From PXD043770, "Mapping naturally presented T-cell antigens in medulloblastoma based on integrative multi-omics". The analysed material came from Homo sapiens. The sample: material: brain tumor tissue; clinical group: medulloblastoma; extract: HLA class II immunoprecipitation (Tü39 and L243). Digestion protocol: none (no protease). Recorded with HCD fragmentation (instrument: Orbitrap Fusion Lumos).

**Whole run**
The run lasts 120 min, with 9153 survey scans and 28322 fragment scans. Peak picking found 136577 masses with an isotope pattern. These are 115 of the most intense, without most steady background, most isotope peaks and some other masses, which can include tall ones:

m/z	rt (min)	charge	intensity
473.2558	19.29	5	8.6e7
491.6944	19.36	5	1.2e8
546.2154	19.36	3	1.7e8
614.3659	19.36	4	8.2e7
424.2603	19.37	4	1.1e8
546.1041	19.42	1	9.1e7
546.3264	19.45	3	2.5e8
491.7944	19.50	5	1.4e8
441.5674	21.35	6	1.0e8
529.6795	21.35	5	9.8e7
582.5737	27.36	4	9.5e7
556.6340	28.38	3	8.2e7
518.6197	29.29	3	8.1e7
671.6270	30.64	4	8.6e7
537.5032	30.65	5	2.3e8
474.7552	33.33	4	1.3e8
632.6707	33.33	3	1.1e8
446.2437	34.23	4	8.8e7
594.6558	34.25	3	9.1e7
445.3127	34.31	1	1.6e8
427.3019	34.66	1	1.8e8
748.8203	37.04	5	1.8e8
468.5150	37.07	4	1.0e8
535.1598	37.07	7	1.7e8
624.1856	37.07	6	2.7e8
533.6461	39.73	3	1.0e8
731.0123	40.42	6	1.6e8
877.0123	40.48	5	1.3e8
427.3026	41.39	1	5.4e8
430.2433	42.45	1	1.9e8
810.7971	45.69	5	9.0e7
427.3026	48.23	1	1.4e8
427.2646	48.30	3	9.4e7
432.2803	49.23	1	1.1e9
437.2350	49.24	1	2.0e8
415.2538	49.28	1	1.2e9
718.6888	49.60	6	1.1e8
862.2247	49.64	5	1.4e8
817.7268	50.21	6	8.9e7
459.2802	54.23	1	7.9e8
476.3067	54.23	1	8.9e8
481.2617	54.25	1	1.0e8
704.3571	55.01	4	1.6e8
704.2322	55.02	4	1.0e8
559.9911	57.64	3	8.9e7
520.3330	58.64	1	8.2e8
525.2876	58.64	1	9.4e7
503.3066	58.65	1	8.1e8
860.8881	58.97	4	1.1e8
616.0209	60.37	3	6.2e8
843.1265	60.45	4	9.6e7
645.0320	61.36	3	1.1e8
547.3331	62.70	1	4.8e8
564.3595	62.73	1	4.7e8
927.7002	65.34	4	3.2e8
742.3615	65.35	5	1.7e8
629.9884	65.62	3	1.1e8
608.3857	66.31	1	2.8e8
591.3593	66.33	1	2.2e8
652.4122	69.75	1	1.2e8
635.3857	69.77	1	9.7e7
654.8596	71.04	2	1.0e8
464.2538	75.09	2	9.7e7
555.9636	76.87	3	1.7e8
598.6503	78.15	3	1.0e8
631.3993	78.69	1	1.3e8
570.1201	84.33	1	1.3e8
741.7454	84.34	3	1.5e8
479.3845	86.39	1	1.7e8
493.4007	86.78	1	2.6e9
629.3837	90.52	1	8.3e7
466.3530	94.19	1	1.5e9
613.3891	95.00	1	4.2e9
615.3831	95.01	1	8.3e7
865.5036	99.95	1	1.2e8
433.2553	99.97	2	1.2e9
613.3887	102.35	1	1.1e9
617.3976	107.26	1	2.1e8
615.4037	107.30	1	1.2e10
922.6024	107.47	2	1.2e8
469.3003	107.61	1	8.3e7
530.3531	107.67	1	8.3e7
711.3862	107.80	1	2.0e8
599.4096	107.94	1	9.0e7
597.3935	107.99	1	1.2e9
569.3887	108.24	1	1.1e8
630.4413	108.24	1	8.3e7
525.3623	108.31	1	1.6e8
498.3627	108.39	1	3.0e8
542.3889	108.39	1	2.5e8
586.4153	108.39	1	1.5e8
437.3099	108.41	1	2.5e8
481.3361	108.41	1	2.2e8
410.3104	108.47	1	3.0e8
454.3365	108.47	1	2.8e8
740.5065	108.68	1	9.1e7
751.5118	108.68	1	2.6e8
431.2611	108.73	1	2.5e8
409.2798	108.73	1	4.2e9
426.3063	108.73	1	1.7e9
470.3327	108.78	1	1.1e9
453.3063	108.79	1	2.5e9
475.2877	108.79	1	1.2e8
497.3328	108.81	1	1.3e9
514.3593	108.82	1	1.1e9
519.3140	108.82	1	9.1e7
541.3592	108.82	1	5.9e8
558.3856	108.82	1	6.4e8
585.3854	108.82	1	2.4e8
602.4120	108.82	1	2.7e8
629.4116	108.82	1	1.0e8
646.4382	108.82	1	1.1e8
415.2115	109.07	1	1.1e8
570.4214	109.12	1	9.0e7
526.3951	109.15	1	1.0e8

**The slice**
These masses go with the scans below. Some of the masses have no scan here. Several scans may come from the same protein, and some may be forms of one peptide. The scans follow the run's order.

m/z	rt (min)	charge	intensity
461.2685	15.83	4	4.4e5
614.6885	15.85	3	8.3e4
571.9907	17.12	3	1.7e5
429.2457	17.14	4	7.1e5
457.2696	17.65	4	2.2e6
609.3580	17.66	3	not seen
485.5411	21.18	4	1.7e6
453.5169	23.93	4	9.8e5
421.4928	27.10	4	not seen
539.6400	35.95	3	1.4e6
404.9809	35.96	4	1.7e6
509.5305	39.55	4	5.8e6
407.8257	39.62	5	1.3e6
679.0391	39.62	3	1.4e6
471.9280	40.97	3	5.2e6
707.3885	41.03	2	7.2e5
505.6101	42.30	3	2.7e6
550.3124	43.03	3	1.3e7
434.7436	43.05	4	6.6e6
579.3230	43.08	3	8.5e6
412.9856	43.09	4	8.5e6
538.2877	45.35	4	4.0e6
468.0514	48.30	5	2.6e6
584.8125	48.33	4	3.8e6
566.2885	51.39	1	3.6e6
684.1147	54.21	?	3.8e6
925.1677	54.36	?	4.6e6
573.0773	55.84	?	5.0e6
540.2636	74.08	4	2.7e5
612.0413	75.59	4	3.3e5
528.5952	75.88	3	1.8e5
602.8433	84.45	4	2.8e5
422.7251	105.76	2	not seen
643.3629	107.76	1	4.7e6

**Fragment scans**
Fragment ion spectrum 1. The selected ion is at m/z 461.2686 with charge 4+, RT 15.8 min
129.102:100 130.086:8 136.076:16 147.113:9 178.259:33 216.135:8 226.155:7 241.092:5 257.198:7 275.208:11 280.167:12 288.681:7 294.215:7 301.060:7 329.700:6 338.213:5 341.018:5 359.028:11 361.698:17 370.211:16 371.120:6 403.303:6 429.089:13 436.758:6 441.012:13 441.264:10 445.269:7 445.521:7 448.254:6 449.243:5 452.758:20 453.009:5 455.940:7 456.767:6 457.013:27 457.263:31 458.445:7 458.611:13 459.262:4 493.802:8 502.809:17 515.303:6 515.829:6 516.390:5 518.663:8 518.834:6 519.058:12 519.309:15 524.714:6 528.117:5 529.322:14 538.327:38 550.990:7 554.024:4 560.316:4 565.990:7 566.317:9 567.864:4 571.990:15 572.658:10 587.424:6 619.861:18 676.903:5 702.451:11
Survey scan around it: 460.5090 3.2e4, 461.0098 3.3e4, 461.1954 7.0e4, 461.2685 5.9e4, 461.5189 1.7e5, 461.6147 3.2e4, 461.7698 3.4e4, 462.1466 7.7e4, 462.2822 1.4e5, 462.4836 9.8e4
Proposed peptide: KSKM[+15.9949]IYASSKDAIKKK
Estimated confidence: 0.99
Competing matches: none found
From: Cofilin-1 (CFL1, P23528) (or a close relative)
Marked peaks: 129.10 y1-H2O, 130.09 y1-NH3, 136.08 immonium Y, 147.11 y1, 216.14 b2, 257.20 y2-H2O, 275.21 y2, 294.22 y5^2, 403.30 y3, 445.27 p-CH4SO^4, 445.52 p-CH4SO^4 iso1, 456.77 p-H2O^4, 457.01 p-NH3^4, 457.26 p-NH3^4 iso1, 493.80 y9-H2O^2, 502.81 y9^2, 516.39 y4, 529.32 y10-H2O^2, 538.33 y10^2, 565.99 b15^3, 571.99 y15^3, 587.42 y5, 619.86 y11^2, 702.45 y6

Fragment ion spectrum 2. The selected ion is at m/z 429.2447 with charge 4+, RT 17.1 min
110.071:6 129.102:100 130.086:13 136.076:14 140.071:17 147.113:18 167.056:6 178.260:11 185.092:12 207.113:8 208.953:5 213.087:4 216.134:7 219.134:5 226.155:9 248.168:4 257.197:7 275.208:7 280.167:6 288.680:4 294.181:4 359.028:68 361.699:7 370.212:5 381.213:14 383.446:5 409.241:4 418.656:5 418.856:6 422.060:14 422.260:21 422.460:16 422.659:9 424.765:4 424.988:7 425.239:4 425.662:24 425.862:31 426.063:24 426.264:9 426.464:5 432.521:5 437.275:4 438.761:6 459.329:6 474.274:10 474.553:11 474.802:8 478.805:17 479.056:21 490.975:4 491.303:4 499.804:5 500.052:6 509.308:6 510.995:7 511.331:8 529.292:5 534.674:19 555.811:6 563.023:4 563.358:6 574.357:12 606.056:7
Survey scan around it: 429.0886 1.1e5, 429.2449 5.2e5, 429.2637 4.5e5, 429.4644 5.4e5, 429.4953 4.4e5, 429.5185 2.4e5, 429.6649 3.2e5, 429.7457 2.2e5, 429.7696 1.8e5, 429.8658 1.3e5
Compared with scan 1, this peptide measures about 128.10 Da lighter. Shared peaks include scan 1's b2, y1 and y2. Moved by the same mass, divided by the ion's charge: that scan's y5 to 459.33 (y4 here), y6 to 574.36 (y5 here), y9^2 to 438.76 (y8^2 here), y11^2 to 555.81 (y10^2 here), y15^3 to 529.29 (y14^3 here).
Proposed peptide: KSKM[+15.9949]IYASSKDAIKK
Estimated confidence: 0.99
Competing matches: none found
From: Cofilin-1 (CFL1, P23528) (or a close relative)
Marked peaks: 129.10 y1-H2O, 130.09 y1-NH3, 136.08 immonium Y, 147.11 y1, 216.13 b2, 257.20 y2-H2O, 275.21 y2, 424.99 p-NH3^4, 425.24 p-NH3^4 iso1, 438.76 y8^2, 459.33 y4, 529.29 y14^3, 555.81 y10^2, 574.36 y5

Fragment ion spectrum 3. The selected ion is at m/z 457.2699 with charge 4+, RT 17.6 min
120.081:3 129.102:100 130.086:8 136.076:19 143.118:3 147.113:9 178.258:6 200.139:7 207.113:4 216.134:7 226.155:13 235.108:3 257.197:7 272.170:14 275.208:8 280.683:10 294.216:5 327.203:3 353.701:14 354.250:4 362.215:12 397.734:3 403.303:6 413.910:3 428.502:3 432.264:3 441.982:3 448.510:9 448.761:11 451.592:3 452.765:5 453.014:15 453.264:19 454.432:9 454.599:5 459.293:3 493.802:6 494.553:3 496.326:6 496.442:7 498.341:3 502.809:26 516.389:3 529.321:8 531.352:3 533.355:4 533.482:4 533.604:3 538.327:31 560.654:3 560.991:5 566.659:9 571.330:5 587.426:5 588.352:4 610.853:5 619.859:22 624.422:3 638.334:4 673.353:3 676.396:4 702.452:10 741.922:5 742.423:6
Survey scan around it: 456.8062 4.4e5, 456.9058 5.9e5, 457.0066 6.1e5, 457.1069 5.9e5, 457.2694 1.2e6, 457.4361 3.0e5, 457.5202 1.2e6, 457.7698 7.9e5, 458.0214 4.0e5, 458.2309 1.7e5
Against scan 1, this peptide measures about 15.99 Da lighter. Recurring here: scan 1's y3, y4, y5, y5^2, y6, y9^2, y10^2 and y11^2. Shifted by that mass, divided by the ion's charge: scan 1's b15^3 to 560.65, y15^3 to 566.66.
Proposed peptide: KSKMIYASSKDAIKKK
Estimated confidence: 0.99
Competing matches: none found
From: Cofilin-1 (CFL1, P23528) (or a close relative)
Marked peaks: 129.10 y1-H2O, 130.09 y1-NH3, 136.08 immonium Y, 147.11 y1, 207.11 int. YA-CO, 216.13 b2, 235.11 int. YA, 257.20 y2-H2O, 275.21 y2, 294.22 y5^2, 327.20 b3-NH3, 403.30 y3, 452.77 p-H2O^4, 453.01 p-NH3^4, 453.26 p-NH3^4 iso1, 459.29 y8^2, 493.80 y9-H2O^2, 502.81 y9^2, 516.39 y4, 529.32 y10-H2O^2, 538.33 y10^2, 560.65 b15^3, 560.99 b15^3 iso1, 566.66 y15^3, 571.33 b5-NH3, 587.43 y5, 588.35 b5, 610.85 y11-H2O^2, 619.86 y11^2, 676.40 y12^2, 702.45 y6, 741.92 y13^2, 742.42 y13^2 iso1

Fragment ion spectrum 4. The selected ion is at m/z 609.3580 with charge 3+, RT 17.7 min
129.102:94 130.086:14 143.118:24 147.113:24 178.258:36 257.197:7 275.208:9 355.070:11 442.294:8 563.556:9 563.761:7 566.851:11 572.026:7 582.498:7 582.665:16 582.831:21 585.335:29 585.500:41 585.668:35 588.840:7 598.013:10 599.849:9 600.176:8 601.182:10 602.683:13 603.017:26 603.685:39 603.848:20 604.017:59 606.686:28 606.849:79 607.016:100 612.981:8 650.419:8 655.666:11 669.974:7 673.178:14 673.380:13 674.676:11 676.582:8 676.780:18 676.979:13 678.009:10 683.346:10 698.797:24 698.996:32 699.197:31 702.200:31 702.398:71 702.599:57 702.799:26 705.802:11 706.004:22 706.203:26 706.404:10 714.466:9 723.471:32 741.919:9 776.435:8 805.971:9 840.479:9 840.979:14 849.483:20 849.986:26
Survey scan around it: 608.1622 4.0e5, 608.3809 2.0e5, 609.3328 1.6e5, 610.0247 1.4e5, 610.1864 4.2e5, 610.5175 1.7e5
Same neutral mass as scan 3, in a different charge state and at about the same time. Shared peaks include that scan's y1, y2 and y13^2.
Proposed peptide: KSKMIYASSKDAIKKK
Estimated confidence: 0.90
Competing matches: none found
From: Cofilin-1 (CFL1, P23528) (or a close relative)
Marked peaks: 129.10 y1-H2O, 130.09 y1-NH3, 147.11 y1, 257.20 y2-H2O, 275.21 y2, 603.69 p-NH3^3, 604.02 p-NH3^3 iso1, 741.92 y13^2, 776.44 b14^2, 805.97 y14^2, 840.48 b15^2, 840.98 y15-NH3^2, 849.48 y15^2, 849.99 y15^2 iso1

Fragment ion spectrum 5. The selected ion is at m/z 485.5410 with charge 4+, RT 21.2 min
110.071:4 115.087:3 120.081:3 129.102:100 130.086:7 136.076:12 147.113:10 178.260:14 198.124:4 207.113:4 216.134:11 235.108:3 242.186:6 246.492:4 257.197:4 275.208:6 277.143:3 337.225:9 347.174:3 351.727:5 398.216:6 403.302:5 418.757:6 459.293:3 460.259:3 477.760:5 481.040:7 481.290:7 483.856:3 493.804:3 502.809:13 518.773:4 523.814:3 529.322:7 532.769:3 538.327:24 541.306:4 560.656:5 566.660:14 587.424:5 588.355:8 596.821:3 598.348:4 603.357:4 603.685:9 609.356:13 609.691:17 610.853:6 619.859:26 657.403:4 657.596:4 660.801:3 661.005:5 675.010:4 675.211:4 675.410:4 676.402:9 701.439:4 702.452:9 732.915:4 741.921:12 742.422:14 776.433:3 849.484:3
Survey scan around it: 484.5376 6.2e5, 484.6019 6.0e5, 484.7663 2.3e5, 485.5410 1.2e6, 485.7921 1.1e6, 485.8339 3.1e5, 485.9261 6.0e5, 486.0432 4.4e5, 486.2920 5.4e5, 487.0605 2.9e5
Compared with scan 4, this peptide measures about 113.08 Da heavier. Shared peaks include scan 4's y1, y2, y13^2 and y15^2.
Proposed peptide: LKSKMIYASSKDAIKKK
Estimated confidence: 0.99
Competing matches: none found
From: Cofilin-1 (CFL1, P23528) (or a close relative)
Marked peaks: 129.10 y1-H2O, 130.09 y1-NH3, 136.08 immonium Y, 147.11 y1, 198.12 int. KS-H2O, 207.11 int. YA-CO, 216.13 int. KS, 235.11 int. YA, 242.19 b2, 257.20 y2-H2O, 275.21 y2, 347.17 int. SKM, 351.73 y6^2, 403.30 y3, 459.29 y8^2, 460.26 int. SKMI, 481.04 p-H2O^4, 481.29 p-H2O^4 iso1, 493.80 y9-H2O^2, 502.81 y9^2, 529.32 y10-H2O^2, 538.33 y10^2, 566.66 y15^3, 587.42 y5, 588.36 b5, 598.35 b16^3, 609.36 y16^3, 609.69 y16^3 iso1, 610.85 y11-H2O^2, 619.86 y11^2, 676.40 y12^2, 701.44 b6, 702.45 y6, 732.92 y13-H2O^2, 741.92 y13^2, 742.42 y13^2 iso1, 849.48 y15^2

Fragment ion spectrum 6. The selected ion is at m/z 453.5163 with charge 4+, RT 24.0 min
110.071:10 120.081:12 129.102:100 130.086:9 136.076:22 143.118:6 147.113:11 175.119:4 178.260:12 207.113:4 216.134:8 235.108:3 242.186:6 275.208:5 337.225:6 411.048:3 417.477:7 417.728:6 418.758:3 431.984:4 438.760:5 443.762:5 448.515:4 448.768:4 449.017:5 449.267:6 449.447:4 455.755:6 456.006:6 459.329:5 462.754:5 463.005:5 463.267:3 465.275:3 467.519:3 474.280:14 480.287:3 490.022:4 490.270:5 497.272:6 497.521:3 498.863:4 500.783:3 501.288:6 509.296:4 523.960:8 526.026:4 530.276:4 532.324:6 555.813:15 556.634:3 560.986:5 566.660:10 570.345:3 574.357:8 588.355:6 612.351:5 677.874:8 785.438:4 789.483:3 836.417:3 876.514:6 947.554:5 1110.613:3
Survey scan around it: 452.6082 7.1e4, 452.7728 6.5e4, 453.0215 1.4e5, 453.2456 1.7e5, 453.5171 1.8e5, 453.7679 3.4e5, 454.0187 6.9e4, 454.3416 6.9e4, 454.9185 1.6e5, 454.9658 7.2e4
Compared with scan 5, this peptide measures about 128.10 Da lighter. Shared peaks include that scan's b2, b5, y1 and y2. Shifted by that mass, divided by the ion's charge: that scan's y5 to 459.33 (y4 here), y6 to 574.36 (y5 here), y9^2 to 438.76 (y8^2 here), y10^2 to 474.28 (y9^2 here), y11^2 to 555.81 (y10^2 here).
Proposed peptide: LKSKMIYASSKDAIKK
Estimated confidence: 0.99
Competing matches: none found
From: Cofilin-1 (CFL1, P23528) (or a close relative)
Marked peaks: 129.10 y1-H2O, 130.09 y1-NH3, 136.08 immonium Y, 147.11 y1, 242.19 b2, 275.21 y2, 438.76 y8^2, 449.02 p-H2O^4, 449.27 p-H2O^4 iso1, 459.33 y4, 465.28 y9-H2O^2, 474.28 y9^2, 523.96 y14^3, 555.81 y10^2, 566.66 y15^3, 570.35 b5-H2O, 574.36 y5, 588.36 b5, 612.35 y11^2, 677.87 y12^2, 785.44 y14^2, 789.48 y7, 876.51 y8, 947.55 y9, 1110.61 y10

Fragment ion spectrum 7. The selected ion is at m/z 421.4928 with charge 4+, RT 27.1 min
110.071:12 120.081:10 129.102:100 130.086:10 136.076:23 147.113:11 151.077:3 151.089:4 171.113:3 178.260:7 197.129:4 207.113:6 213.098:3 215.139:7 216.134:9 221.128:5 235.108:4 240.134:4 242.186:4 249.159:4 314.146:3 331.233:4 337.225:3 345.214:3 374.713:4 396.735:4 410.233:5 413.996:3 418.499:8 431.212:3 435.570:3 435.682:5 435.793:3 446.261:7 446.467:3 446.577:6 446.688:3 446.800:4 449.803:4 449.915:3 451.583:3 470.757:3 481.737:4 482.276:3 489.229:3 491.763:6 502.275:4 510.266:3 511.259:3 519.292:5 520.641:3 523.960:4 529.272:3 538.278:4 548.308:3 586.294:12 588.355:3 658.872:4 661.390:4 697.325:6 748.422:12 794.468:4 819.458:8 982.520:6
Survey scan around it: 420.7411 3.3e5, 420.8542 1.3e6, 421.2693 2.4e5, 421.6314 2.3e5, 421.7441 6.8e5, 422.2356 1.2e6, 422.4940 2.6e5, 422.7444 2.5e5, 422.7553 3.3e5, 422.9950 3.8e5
Compared with scan 6, the neutral mass is about 128.09 Da lighter. Recurring here: that scan's b2, b5 and y1. Shifted by that mass, divided by the ion's charge: scan 6's y4 to 331.23 (y3 here), y5 to 446.26 (y4 here), y7 to 661.39 (y6 here), y8 to 748.42 (y7 here), y8^2 to 374.71 (y7^2 here).
Proposed peptide: LKSKMIYASSKDAIK
Estimated confidence: 0.99
Competing matches: none found
From: Cofilin-1 (CFL1, P23528) (or a close relative)
Marked peaks: 129.10 y1-H2O, 130.09 y1-NH3, 136.08 immonium Y, 147.11 y1, 242.19 b2, 331.23 y3, 374.71 y7^2, 410.23 y8^2, 446.26 y4, 451.58 b12^3, 491.76 y9^2, 523.96 y14^3, 548.31 y10^2, 588.36 b5, 661.39 y6, 748.42 y7, 819.46 y8, 982.52 y9

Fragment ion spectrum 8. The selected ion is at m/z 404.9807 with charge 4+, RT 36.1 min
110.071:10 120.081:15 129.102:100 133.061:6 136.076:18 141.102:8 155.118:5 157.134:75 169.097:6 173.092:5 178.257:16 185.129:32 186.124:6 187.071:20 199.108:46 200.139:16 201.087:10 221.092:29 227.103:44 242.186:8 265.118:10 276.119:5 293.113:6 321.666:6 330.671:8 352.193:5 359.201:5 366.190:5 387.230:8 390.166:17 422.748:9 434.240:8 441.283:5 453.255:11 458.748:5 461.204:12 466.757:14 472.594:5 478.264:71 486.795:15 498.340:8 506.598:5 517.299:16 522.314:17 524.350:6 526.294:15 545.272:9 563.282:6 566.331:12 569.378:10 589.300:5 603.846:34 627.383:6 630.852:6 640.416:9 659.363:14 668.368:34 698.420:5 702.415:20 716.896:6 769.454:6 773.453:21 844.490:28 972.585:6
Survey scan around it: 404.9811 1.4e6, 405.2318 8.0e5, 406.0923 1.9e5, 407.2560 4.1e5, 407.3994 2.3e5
Proposed peptide: LAPEYAKAAGKLKAEG
Estimated confidence: 0.99
Competing matches: none found
From: Protein disulfide-isomerase (P4HB, P07237)
Marked peaks: 136.08 immonium Y, 141.10 int. AP-CO, 157.13 a2, 169.10 int. AP, 173.09 int. AE-CO, 185.13 b2, 186.12 int. GK, 187.07 y2-H2O, 199.11 int. PE-CO, 200.14 int. AK, 201.09 int. AE, 227.10 int. PE, 242.19 int. KL, 265.12 int. EY-CO, 276.12 y3, 293.11 int. EY, 387.23 y8^2, 390.17 int. PEY, 422.75 y9^2, 434.24 int. YAKA, 461.20 int. APEY, 478.26 y14^3, 486.80 y10^2, 517.30 y5, 522.31 y11^2, 589.30 int. PEYAK, 603.85 y12^2, 627.38 y6-H2O, 659.36 y13-H2O^2, 668.37 y13^2, 702.42 y7, 716.90 y14^2, 773.45 y8, 844.49 y9, 972.59 y10

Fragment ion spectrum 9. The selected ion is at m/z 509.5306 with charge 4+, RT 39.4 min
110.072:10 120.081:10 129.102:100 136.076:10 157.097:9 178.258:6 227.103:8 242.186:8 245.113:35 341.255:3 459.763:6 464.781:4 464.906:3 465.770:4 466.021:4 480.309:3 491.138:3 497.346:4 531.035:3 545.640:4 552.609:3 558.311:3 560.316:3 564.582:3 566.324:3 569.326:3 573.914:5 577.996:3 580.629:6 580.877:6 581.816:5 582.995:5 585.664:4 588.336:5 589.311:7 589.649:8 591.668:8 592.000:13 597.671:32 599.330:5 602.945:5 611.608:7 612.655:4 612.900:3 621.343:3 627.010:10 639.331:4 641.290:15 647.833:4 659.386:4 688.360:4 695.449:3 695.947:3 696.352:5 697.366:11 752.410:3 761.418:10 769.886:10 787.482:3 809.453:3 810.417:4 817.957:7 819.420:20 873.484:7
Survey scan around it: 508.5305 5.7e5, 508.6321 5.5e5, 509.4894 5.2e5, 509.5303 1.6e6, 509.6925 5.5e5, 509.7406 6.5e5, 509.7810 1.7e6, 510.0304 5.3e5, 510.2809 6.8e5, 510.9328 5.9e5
Proposed peptide: GVIKVFNDMKVRKSSTPE
Estimated confidence: 0.90
Competing matches: none found
From: Cofilin-1 (CFL1, P23528)
Marked peaks: 120.08 immonium F, 129.10 a2, 157.10 b2, 227.10 y2-H2O, 242.19 a3, 245.11 y2, 341.26 int. VIK, 497.35 b5, 581.82 y10^2, 589.31 y15^3, 589.65 y15^3 iso1, 597.67 b16^3, 627.01 y16^3, 639.33 y11^2, 696.35 y12^2, 769.89 y13^2, 810.42 y14-H2O^2, 819.42 y14^2, 873.48 b8

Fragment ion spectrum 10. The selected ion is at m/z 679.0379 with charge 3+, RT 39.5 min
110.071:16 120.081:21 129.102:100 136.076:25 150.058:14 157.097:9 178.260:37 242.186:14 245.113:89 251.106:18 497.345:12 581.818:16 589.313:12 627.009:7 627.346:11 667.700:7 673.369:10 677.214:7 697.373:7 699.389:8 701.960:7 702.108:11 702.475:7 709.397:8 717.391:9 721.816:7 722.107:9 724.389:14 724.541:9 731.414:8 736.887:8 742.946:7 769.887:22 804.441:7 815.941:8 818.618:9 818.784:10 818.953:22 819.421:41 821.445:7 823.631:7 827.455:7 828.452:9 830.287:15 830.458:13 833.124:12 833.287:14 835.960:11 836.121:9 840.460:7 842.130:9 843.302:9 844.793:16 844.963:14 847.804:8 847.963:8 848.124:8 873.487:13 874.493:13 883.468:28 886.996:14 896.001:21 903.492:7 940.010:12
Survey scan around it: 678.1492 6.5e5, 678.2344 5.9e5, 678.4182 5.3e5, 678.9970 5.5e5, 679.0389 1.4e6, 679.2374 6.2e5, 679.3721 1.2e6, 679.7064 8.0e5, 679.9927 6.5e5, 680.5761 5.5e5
The same neutral mass as scan 9, in a different charge state and at about the same time. Recurring here: that scan's b5, b8, y2, y10^2, y13^2, y14^2, y15^3 and y16^3.
Proposed peptide: GVIKVFNDMKVRKSSTPE
Estimated confidence: 0.90
Competing matches: none found
From: Cofilin-1 (CFL1, P23528)
Marked peaks: 120.08 immonium F, 129.10 a2, 157.10 b2, 242.19 a3, 245.11 y2, 497.35 b5, 581.82 y10^2, 589.31 y15^3, 627.01 y16^3, 627.35 y16^3 iso1, 673.37 p-NH3^3, 769.89 y13^2, 819.42 y14^2, 873.49 b8, 874.49 b8 iso1, 883.47 y15^2, 887.00 b16-H2O^2, 896.00 b16^2, 903.49 y8, 940.01 y16^2

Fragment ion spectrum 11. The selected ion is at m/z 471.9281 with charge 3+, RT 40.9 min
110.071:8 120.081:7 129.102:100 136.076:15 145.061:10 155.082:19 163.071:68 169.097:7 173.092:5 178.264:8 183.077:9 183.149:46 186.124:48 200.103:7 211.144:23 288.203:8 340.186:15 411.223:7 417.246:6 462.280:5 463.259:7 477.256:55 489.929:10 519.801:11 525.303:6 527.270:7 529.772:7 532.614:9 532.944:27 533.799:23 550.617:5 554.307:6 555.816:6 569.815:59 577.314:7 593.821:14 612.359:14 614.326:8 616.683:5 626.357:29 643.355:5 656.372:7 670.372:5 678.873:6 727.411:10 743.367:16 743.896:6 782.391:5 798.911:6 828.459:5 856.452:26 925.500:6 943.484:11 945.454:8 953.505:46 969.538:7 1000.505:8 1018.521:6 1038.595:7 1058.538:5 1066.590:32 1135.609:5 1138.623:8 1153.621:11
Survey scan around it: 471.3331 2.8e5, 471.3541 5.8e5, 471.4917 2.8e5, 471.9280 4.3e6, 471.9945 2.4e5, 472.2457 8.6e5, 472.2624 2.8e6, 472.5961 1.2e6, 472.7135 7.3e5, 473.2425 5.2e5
Proposed peptide: GKPIEASIRGELSG
Estimated confidence: 0.90
Competing matches: none found
From: Annexin A6 (ANXA6, P08133)
Marked peaks: 145.06 y2-H2O, 163.07 y2, 169.10 b2-NH3, 186.12 b2, 340.19 int. PIE, 411.22 int. PIEA, 525.30 b5, 569.82 b11^2, 626.36 b12^2, 678.87 y13^2, 1000.51 y10-H2O, 1018.52 y10, 1138.62 b11

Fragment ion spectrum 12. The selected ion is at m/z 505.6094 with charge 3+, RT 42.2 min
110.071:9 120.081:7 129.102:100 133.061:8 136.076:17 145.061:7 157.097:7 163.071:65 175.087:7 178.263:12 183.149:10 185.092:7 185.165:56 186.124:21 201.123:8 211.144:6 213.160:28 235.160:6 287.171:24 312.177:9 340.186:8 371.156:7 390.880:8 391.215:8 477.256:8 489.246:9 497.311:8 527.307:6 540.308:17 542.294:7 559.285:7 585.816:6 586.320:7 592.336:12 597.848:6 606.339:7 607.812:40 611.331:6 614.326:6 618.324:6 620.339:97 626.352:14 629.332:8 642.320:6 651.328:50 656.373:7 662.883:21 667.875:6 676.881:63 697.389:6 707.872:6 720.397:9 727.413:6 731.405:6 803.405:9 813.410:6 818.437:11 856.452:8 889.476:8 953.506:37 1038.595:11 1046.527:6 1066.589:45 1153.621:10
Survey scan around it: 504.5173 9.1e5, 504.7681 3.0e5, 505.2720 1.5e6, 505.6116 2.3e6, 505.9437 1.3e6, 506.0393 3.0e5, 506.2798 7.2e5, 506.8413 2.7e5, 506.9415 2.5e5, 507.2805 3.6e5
Against scan 11, this peptide measures about 101.04 Da heavier. Recurring here: that scan's y2. Shifted by that mass, divided by the ion's charge: that scan's b2 to 287.17 (b3 here), b5 to 626.35 (b6 here), b11^2 to 620.34 (b12^2 here), b12^2 to 676.88 (b13^2 here).
Proposed peptide: TGKPIEASIRGELSG
Estimated confidence: 0.99
Competing matches: none found
From: Annexin A6 (ANXA6, P08133)
Marked peaks: 145.06 y2-H2O, 163.07 y2, 287.17 b3, 340.19 int. PIE, 497.31 b5, 527.31 b10^2, 611.33 b12-H2O^2, 618.32 y6, 620.34 b12^2, 626.35 b6, 667.88 b13-H2O^2, 676.88 b13^2, 697.39 b7, 720.40 b14^2, 731.41 y7, 818.44 y8, 889.48 y9

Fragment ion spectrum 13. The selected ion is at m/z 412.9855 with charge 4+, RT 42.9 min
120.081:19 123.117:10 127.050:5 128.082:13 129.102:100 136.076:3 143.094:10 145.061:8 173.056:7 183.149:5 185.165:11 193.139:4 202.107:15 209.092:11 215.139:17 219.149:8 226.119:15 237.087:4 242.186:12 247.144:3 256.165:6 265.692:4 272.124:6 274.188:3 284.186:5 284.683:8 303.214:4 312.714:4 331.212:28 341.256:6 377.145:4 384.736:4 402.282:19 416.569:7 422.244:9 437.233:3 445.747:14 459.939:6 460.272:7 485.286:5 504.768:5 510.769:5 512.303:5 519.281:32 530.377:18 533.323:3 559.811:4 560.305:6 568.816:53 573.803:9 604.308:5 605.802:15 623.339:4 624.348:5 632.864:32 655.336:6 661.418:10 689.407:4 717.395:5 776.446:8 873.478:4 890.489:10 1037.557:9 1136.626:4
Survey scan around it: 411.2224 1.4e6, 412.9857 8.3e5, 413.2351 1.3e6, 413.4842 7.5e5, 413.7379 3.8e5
Proposed peptide: DGVIKVFNDMKVRK
Estimated confidence: 0.99
Competing matches: none found
From: Cofilin-1 (CFL1, P23528)
Marked peaks: 120.08 immonium F, 129.10 y1-H2O, 145.06 a2, 173.06 b2, 219.15 int. VF-CO, 242.19 int. IK, 247.14 int. VF, 265.69 y4^2, 272.12 b3, 303.21 y2, 331.21 y5^2, 341.26 int. VIK, 377.15 int. FND, 402.28 y3, 422.24 y10^3, 437.23 y7-NH3^2, 445.75 y7^2, 459.94 y11^3, 460.27 y11^3 iso1, 510.77 y8-NH3^2, 519.28 y8^2, 530.38 y4, 559.81 y9-H2O^2, 560.31 y9-NH3^2, 568.82 y9^2, 624.35 y10-NH3^2, 632.86 y10^2, 661.42 y5, 689.41 y11^2, 776.45 y6, 873.48 b8, 890.49 y7, 1037.56 y8, 1136.63 y9

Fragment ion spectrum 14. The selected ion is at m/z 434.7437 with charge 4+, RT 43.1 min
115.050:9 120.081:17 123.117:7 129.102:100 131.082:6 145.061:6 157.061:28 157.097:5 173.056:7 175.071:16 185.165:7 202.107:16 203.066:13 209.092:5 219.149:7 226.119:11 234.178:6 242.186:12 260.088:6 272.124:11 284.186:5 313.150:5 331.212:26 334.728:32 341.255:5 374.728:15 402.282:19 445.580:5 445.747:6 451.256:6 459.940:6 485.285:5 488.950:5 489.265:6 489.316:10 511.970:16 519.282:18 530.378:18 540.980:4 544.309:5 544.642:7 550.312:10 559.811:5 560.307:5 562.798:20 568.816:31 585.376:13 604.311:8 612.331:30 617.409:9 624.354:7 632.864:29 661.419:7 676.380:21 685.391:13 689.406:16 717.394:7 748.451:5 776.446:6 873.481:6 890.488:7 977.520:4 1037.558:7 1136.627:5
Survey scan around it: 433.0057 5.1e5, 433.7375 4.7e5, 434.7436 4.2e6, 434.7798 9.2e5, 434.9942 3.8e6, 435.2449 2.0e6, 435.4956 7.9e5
Against scan 13, the neutral mass is about 87.03 Da heavier. Shared peaks include scan 13's y7^2, y8, y8^2, y9, y9^2, y10^2, y11^2 and y11^3. Shifted by that mass: scan 13's b2 to 260.09 (b3 here).
Proposed peptide: SDGVIKVFNDMKVRK
Estimated confidence: 0.90
Competing matches: none found
From: Cofilin-1 (CFL1, P23528)
Marked peaks: 120.08 immonium F, 129.10 y1-H2O, 175.07 a2, 203.07 b2, 260.09 b3, 272.12 int. DGV, 331.21 y5^2, 341.26 int. VIK, 402.28 y3, 445.75 y7^2, 459.94 y11^3, 511.97 y13^3, 519.28 y8^2, 530.38 y4, 550.31 y14^3, 559.81 y9-H2O^2, 560.31 y9-NH3^2, 568.82 y9^2, 624.35 y10-NH3^2, 632.86 y10^2, 661.42 y5, 689.41 y11^2, 776.45 y6, 890.49 y7, 1037.56 y8, 1136.63 y9

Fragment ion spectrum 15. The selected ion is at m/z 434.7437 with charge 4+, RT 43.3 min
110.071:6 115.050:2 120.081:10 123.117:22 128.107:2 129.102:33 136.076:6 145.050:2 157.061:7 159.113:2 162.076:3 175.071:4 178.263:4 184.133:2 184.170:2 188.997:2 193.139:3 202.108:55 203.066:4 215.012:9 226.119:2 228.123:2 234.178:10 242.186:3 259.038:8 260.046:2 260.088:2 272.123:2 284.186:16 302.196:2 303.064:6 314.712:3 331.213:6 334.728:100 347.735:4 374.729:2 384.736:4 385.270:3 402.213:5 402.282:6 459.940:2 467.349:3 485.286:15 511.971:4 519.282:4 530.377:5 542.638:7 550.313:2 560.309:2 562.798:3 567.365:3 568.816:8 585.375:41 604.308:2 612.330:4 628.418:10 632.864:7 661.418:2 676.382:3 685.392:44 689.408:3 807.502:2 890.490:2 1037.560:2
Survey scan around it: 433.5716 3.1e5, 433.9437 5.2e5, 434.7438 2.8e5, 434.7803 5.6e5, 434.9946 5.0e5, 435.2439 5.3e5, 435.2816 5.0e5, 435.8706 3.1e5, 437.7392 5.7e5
Same precursor as scan 14 and at about the same time. Shared peaks include scan 14's y8, y8^2, y9^2, y10^2, y11^2, y11^3, y13^3 and y14^3.
Proposed peptide: SDGVIKVFNDMKVRK
Estimated confidence: 0.90
Competing matches: none found
From: Cofilin-1 (CFL1, P23528)
Marked peaks: 120.08 immonium F, 129.10 y1-H2O, 175.07 a2, 203.07 b2, 260.09 b3, 331.21 y5^2, 402.28 y3, 459.94 y11^3, 511.97 y13^3, 519.28 y8^2, 530.38 y4, 550.31 y14^3, 568.82 y9^2, 632.86 y10^2, 661.42 y5, 689.41 y11^2, 890.49 y7, 1037.56 y8

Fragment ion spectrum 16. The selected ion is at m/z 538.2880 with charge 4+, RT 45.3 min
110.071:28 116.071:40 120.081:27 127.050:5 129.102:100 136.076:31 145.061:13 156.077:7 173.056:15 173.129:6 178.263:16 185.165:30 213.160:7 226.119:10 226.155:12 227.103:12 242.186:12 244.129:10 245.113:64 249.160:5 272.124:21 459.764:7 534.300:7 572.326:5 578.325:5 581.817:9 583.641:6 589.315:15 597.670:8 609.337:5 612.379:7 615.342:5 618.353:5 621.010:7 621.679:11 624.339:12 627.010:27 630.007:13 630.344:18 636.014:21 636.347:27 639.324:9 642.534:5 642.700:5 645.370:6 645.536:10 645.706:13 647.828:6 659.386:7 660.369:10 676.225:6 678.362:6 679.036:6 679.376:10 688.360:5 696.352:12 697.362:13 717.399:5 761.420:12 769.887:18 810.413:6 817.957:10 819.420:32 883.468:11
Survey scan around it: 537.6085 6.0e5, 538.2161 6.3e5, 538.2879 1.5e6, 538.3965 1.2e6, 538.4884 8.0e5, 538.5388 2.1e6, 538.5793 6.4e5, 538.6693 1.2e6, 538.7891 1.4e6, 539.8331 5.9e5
Against scan 9, the neutral mass is about 115.03 Da heavier. Recurring here: that scan's y2, y10^2, y11^2, y12^2, y13^2, y14^2, y15^3 and y16^3. Shifted by that mass, divided by the ion's charge: that scan's b2 to 272.12 (b3 here), b5 to 612.38 (b6 here), b16^3 to 636.01 (b17^3 here).
Proposed peptide: DGVIKVFNDMKVRKSSTPE
Estimated confidence: 0.99
Competing matches: none found
From: Cofilin-1 (CFL1, P23528)
Marked peaks: 120.08 immonium F, 145.06 a2, 173.06 b2, 227.10 y2-H2O, 244.13 a3, 245.11 y2, 272.12 b3, 581.82 y10^2, 589.32 y15^3, 612.38 b6, 627.01 y16^3, 636.01 b17^3, 636.35 b17^3 iso1, 639.32 y11^2, 679.04 y18^3, 679.38 y18^3 iso1, 696.35 y12^2, 769.89 y13^2, 810.41 y14-H2O^2, 819.42 y14^2, 883.47 y15^2

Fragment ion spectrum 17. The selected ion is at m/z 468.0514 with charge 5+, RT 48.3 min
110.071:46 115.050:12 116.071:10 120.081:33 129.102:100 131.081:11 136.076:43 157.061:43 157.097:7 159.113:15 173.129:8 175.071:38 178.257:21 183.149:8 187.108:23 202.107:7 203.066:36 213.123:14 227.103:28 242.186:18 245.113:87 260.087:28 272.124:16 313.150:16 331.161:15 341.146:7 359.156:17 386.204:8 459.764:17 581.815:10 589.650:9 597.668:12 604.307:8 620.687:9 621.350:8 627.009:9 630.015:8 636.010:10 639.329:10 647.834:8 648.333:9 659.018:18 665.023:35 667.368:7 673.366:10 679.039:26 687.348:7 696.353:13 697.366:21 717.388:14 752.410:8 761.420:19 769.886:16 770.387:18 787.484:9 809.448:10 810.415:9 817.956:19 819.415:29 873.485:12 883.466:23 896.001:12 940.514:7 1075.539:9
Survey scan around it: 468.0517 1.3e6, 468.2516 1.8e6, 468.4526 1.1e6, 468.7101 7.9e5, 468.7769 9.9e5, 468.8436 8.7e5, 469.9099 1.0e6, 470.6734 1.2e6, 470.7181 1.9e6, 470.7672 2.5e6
Relative to scan 16, the neutral mass is about 186.10 Da heavier. Recurring here: scan 16's y10^2, y11^2, y12^2, y13^2, y14^2, y15^2, y16^3 and y18^3. Moved by the same mass: that scan's b2 to 359.16 (b4 here).
Proposed peptide: VSDGVIKVFNDMKVRKSSTPE
Estimated confidence: 0.99
Competing matches: none found
From: Cofilin-1 (CFL1, P23528)
Marked peaks: 120.08 immonium F, 159.11 a2, 187.11 b2, 227.10 y2-H2O, 245.11 y2, 260.09 int. SDG, 272.12 int. DGV, 331.16 a4, 341.15 b4-H2O, 359.16 b4, 581.82 y10^2, 627.01 y16^3, 639.33 y11^2, 679.04 y18^3, 687.35 y12-H2O^2, 696.35 y12^2, 769.89 y13^2, 770.39 y13^2 iso1, 810.42 y14-H2O^2, 819.42 y14^2, 883.47 y15^2

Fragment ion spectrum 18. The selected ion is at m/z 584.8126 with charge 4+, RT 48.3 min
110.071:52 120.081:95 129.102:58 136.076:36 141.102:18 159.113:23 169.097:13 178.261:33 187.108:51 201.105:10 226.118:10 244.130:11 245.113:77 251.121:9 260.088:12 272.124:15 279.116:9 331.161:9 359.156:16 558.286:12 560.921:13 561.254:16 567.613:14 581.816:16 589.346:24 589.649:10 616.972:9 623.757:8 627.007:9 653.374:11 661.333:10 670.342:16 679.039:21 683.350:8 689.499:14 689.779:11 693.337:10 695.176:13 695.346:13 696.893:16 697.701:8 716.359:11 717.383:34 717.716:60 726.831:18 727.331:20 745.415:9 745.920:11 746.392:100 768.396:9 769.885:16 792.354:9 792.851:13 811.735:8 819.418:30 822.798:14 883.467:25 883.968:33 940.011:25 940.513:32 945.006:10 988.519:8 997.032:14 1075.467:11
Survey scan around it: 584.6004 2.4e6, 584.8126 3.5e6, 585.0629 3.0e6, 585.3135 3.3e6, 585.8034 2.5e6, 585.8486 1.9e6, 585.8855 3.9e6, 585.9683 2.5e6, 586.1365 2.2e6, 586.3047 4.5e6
Same neutral mass as scan 17, at another charge and at about the same time. Recurring here: that scan's b4, y2, y10^2, y13^2, y14^2, y15^2, y16^3 and y18^3.
Proposed peptide: VSDGVIKVFNDMKVRKSSTPE
Estimated confidence: 0.99
Competing matches: none found
From: Cofilin-1 (CFL1, P23528)
Marked peaks: 120.08 immonium F, 159.11 a2, 169.10 b2-H2O, 187.11 b2, 245.11 y2, 260.09 int. SDG, 272.12 int. DGV, 331.16 a4, 359.16 b4, 581.82 y10^2, 627.01 y16^3, 679.04 y18^3, 717.38 b13^2, 746.39 y20^3, 769.89 y13^2, 819.42 y14^2, 883.47 y15^2, 883.97 y15^2 iso1, 940.01 y16^2, 940.51 y16^2 iso1

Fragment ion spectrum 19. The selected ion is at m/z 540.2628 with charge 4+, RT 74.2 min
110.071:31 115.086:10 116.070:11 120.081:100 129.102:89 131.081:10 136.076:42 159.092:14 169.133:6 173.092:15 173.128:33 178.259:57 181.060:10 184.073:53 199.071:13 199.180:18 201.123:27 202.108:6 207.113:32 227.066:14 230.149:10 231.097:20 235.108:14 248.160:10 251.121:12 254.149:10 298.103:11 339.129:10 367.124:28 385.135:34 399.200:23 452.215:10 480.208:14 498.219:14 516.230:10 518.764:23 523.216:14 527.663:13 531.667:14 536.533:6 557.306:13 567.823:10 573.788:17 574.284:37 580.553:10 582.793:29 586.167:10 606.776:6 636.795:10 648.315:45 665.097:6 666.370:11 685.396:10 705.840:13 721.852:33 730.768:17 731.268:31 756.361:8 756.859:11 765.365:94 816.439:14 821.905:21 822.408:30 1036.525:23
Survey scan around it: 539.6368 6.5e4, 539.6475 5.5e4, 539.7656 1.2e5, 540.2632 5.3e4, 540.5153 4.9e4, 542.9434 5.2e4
Proposed peptide: EDASLLSFMQGYMKHATKT
Estimated confidence: 0.99
Competing matches: none found
From: Apolipoprotein C-III (APOC3, P02656)
Marked peaks: 110.07 immonium H, 116.07 y2-NH3^2, 120.08 immonium F, 136.08 immonium Y, 173.09 int. AT, 173.13 int. SL-CO, 201.12 int. SL, 207.11 int. SF-CO, 227.07 b2-H2O, 230.15 y2-H2O, 235.11 int. SF, 248.16 y2, 298.10 b3-H2O, 385.14 b4-H2O, 498.22 b5-H2O, 516.23 b5, 518.76 y9^2, 557.31 y5, 573.79 y10-H2O^2, 574.28 y10-NH3^2, 582.79 y10^2, 648.32 y11^2, 685.40 y6, 721.85 y12^2, 756.36 y13-H2O^2, 756.86 y13-NH3^2, 765.37 y13^2, 816.44 y7, 821.91 y14^2, 822.41 y14^2 iso1, 1036.53 y9

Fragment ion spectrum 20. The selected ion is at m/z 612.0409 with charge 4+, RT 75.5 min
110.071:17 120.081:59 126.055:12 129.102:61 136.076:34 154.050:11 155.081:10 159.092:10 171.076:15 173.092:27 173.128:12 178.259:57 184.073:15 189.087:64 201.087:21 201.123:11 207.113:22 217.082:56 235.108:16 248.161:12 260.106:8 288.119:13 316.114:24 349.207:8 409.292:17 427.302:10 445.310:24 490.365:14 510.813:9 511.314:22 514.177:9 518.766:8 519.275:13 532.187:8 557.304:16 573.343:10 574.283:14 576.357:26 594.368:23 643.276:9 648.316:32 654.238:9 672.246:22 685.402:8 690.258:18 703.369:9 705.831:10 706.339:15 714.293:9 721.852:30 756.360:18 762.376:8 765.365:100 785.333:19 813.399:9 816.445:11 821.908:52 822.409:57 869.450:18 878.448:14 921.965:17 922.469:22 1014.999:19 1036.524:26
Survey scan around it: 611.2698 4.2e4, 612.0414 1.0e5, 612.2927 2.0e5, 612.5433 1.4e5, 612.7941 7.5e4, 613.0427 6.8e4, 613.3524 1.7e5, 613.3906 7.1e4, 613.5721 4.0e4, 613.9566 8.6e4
Compared with scan 19, the neutral mass is about 287.11 Da heavier. The peaks in common include scan 19's y6, y7, y9, y9^2, y11^2, y12^2, y13^2 and y14^2.
Proposed peptide: SEAEDASLLSFMQGYMKHATKT
Estimated confidence: 0.99
Competing matches: none found
From: Apolipoprotein C-III (APOC3, P02656)
Marked peaks: 110.07 immonium H, 120.08 immonium F, 136.08 immonium Y, 155.08 int. AT-H2O, 173.09 int. AT, 173.13 int. SL-CO, 189.09 a2, 201.09 int. EA, 201.12 int. SL, 207.11 int. SF-CO, 217.08 b2, 235.11 int. SF, 248.16 y2, 260.11 int. MQ, 288.12 b3, 316.11 int. AED, 349.21 y3, 514.18 b5-H2O, 518.77 y9^2, 532.19 b5, 557.30 y5, 574.28 y10-NH3^2, 648.32 y11^2, 672.25 b7-H2O, 685.40 y6, 690.26 b7, 721.85 y12^2, 756.36 y13-H2O^2, 765.37 y13^2, 785.33 b8-H2O, 813.40 y14-NH3^2, 816.45 y7, 821.91 y14^2, 822.41 y14^2 iso1, 869.45 y15-H2O^2, 878.45 y15^2, 921.97 y16^2, 922.47 y16^2 iso1, 1015.00 y18^2, 1036.52 y9

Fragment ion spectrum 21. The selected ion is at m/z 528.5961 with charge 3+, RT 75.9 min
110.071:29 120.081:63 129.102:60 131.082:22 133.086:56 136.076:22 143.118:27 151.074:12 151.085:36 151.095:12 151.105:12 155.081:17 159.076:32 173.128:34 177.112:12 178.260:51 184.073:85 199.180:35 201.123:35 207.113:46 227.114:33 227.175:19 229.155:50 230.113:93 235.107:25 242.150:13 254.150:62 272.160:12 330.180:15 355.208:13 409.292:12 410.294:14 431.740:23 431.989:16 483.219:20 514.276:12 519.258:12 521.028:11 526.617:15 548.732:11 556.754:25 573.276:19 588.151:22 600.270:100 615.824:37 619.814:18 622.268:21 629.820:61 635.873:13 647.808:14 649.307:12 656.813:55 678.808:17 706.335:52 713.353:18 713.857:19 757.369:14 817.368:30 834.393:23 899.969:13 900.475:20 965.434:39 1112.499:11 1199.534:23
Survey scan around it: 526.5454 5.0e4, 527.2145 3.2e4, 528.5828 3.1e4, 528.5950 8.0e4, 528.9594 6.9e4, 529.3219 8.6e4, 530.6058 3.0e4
Proposed peptide: ASLLSFMQGYMKHA
Estimated confidence: 0.99
Competing matches: none found
From: Apolipoprotein C-III (APOC3, P02656)
Marked peaks: 110.07 immonium H, 120.08 immonium F, 131.08 a2, 136.08 immonium Y, 159.08 b2, 227.11 y2, 254.15 b3-H2O, 272.16 b3, 355.21 y3, 483.22 y8^2, 556.75 y9^2, 600.27 y10^2, 647.81 y11-H2O^2, 649.31 y5, 656.81 y11^2, 706.34 y6, 713.35 y12^2, 713.86 y12^2 iso1, 817.37 y7-NH3, 834.39 y7, 965.43 y8, 1112.50 y9, 1199.53 y10

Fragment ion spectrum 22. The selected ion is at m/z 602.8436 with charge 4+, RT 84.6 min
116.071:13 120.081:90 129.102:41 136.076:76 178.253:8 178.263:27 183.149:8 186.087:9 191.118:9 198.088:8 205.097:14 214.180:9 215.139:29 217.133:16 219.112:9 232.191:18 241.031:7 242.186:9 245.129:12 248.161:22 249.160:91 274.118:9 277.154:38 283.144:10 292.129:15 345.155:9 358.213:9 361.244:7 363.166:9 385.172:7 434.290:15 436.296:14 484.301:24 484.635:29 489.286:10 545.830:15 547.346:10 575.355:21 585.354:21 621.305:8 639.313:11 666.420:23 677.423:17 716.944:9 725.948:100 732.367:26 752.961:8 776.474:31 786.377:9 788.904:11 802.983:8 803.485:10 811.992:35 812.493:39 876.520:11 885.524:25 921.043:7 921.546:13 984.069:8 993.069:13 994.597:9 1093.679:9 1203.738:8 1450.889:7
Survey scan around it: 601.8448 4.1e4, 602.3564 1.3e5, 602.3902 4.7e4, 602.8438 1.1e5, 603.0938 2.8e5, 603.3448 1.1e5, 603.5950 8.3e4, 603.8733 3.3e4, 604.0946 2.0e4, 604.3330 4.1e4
Proposed peptide: LYFGSAFATPFLVVRHQLLKT
Estimated confidence: 0.99
Competing matches: none found
From: Cytochrome c oxidase subunit 7C, mitochondrial (COX7C, P15954)
Marked peaks: 116.07 y2-NH3^2, 120.08 immonium F, 136.08 immonium Y, 191.12 int. AF-CO, 205.10 int. FG, 217.13 int. PF-CO, 219.11 int. AF, 242.19 int. LK, 245.13 int. PF, 248.16 y2, 249.16 a2, 274.12 int. FGS-H2O, 277.15 b2, 292.13 int. FGS, 358.21 int. PFL, 361.24 y3, 363.17 int. FGSA, 484.30 y12^3, 484.64 y12^3 iso1, 547.35 y9^2, 621.31 b6-H2O, 639.31 b6, 677.42 y11^2, 716.94 y12-H2O^2, 725.95 y12^2, 776.47 y13^2, 786.38 b7, 802.98 y14-H2O^2, 803.49 y14-H2O^2 iso1, 811.99 y14^2, 812.49 y14^2 iso1, 876.52 y15-H2O^2, 885.52 y15^2, 921.04 y16^2, 921.55 y16^2 iso1, 984.07 y18-H2O^2, 993.07 y18^2, 1093.68 y9, 1450.89 y12

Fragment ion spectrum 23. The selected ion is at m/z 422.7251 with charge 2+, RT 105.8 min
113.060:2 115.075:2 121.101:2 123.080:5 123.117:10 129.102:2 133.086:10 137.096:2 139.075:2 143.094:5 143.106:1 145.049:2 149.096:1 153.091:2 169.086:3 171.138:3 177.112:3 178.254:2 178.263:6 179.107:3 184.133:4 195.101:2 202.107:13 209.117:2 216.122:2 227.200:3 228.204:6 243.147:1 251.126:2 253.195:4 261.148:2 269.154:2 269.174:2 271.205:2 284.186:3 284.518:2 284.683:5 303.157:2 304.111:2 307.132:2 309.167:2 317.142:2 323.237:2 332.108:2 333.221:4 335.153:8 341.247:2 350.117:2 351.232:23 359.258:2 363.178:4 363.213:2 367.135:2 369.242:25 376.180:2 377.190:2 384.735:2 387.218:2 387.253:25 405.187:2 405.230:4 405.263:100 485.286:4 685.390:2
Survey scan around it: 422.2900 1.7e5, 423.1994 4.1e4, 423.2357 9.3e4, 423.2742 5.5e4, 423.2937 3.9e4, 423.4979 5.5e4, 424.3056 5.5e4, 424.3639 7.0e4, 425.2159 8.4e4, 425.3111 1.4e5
Proposed peptide: unidentified

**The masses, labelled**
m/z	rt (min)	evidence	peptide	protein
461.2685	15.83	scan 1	KSKM[+15.9949]IYASSKDAIKKK	CFL1 (or a close relative)
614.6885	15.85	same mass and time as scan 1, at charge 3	KSKM[+15.9949]IYASSKDAIKKK	CFL1 (or a close relative)
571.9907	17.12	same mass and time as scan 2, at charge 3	KSKM[+15.9949]IYASSKDAIKK	CFL1 (or a close relative)
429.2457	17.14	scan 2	KSKM[+15.9949]IYASSKDAIKK	CFL1 (or a close relative)
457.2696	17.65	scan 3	KSKMIYASSKDAIKKK	CFL1 (or a close relative)
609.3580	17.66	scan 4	KSKMIYASSKDAIKKK	CFL1 (or a close relative)
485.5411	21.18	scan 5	LKSKMIYASSKDAIKKK	CFL1 (or a close relative)
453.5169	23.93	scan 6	LKSKMIYASSKDAIKK	CFL1 (or a close relative)
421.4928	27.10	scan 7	LKSKMIYASSKDAIK	CFL1 (or a close relative)
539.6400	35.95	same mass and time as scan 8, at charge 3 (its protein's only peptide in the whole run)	LAPEYAKAAGKLKAEG	P4HB (rests on one peptide)
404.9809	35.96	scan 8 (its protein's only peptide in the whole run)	LAPEYAKAAGKLKAEG	P4HB (rests on one peptide)
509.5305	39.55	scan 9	GVIKVFNDMKVRKSSTPE	CFL1
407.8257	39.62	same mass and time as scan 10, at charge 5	GVIKVFNDMKVRKSSTPE	CFL1
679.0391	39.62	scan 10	GVIKVFNDMKVRKSSTPE	CFL1
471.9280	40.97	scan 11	GKPIEASIRGELSG	ANXA6
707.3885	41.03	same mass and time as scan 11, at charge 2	GKPIEASIRGELSG	ANXA6
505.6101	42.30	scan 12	TGKPIEASIRGELSG	ANXA6
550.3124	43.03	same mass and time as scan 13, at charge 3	DGVIKVFNDMKVRK	CFL1
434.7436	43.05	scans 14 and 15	SDGVIKVFNDMKVRK	CFL1
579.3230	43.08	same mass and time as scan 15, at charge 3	SDGVIKVFNDMKVRK	CFL1
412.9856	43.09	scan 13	DGVIKVFNDMKVRK	CFL1
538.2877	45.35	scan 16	DGVIKVFNDMKVRKSSTPE	CFL1
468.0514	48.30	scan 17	VSDGVIKVFNDMKVRKSSTPE	CFL1
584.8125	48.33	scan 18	VSDGVIKVFNDMKVRKSSTPE	CFL1
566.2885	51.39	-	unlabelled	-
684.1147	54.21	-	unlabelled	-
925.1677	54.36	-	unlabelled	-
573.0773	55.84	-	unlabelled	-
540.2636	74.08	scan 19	EDASLLSFMQGYMKHATKT	APOC3
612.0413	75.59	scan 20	SEAEDASLLSFMQGYMKHATKT	APOC3
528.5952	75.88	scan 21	ASLLSFMQGYMKHA	APOC3
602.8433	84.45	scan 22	LYFGSAFATPFLVVRHQLLKT	COX7C
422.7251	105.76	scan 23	unlabelled	-
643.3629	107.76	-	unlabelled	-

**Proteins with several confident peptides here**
- Scans 1, 2, 3, 4, 5, 6, 7, 9, 10, 13, 14, 15, 16, 17 and 18: 10 peptides of Cofilin-1 (CFL1, P23528). These scans cover residues 7-27 and 111-127 of its 166 residues. 5 of the peptides could also come from a close relative.
- Scans 11 and 12: 2 peptides of Annexin A6 (ANXA6, P08133). These scans cover residues 222-236 of its 673 residues.
- Scans 19, 20 and 21: 3 peptides of Apolipoprotein C-III (APOC3, P02656). These scans cover residues 21-42 of its 99 residues.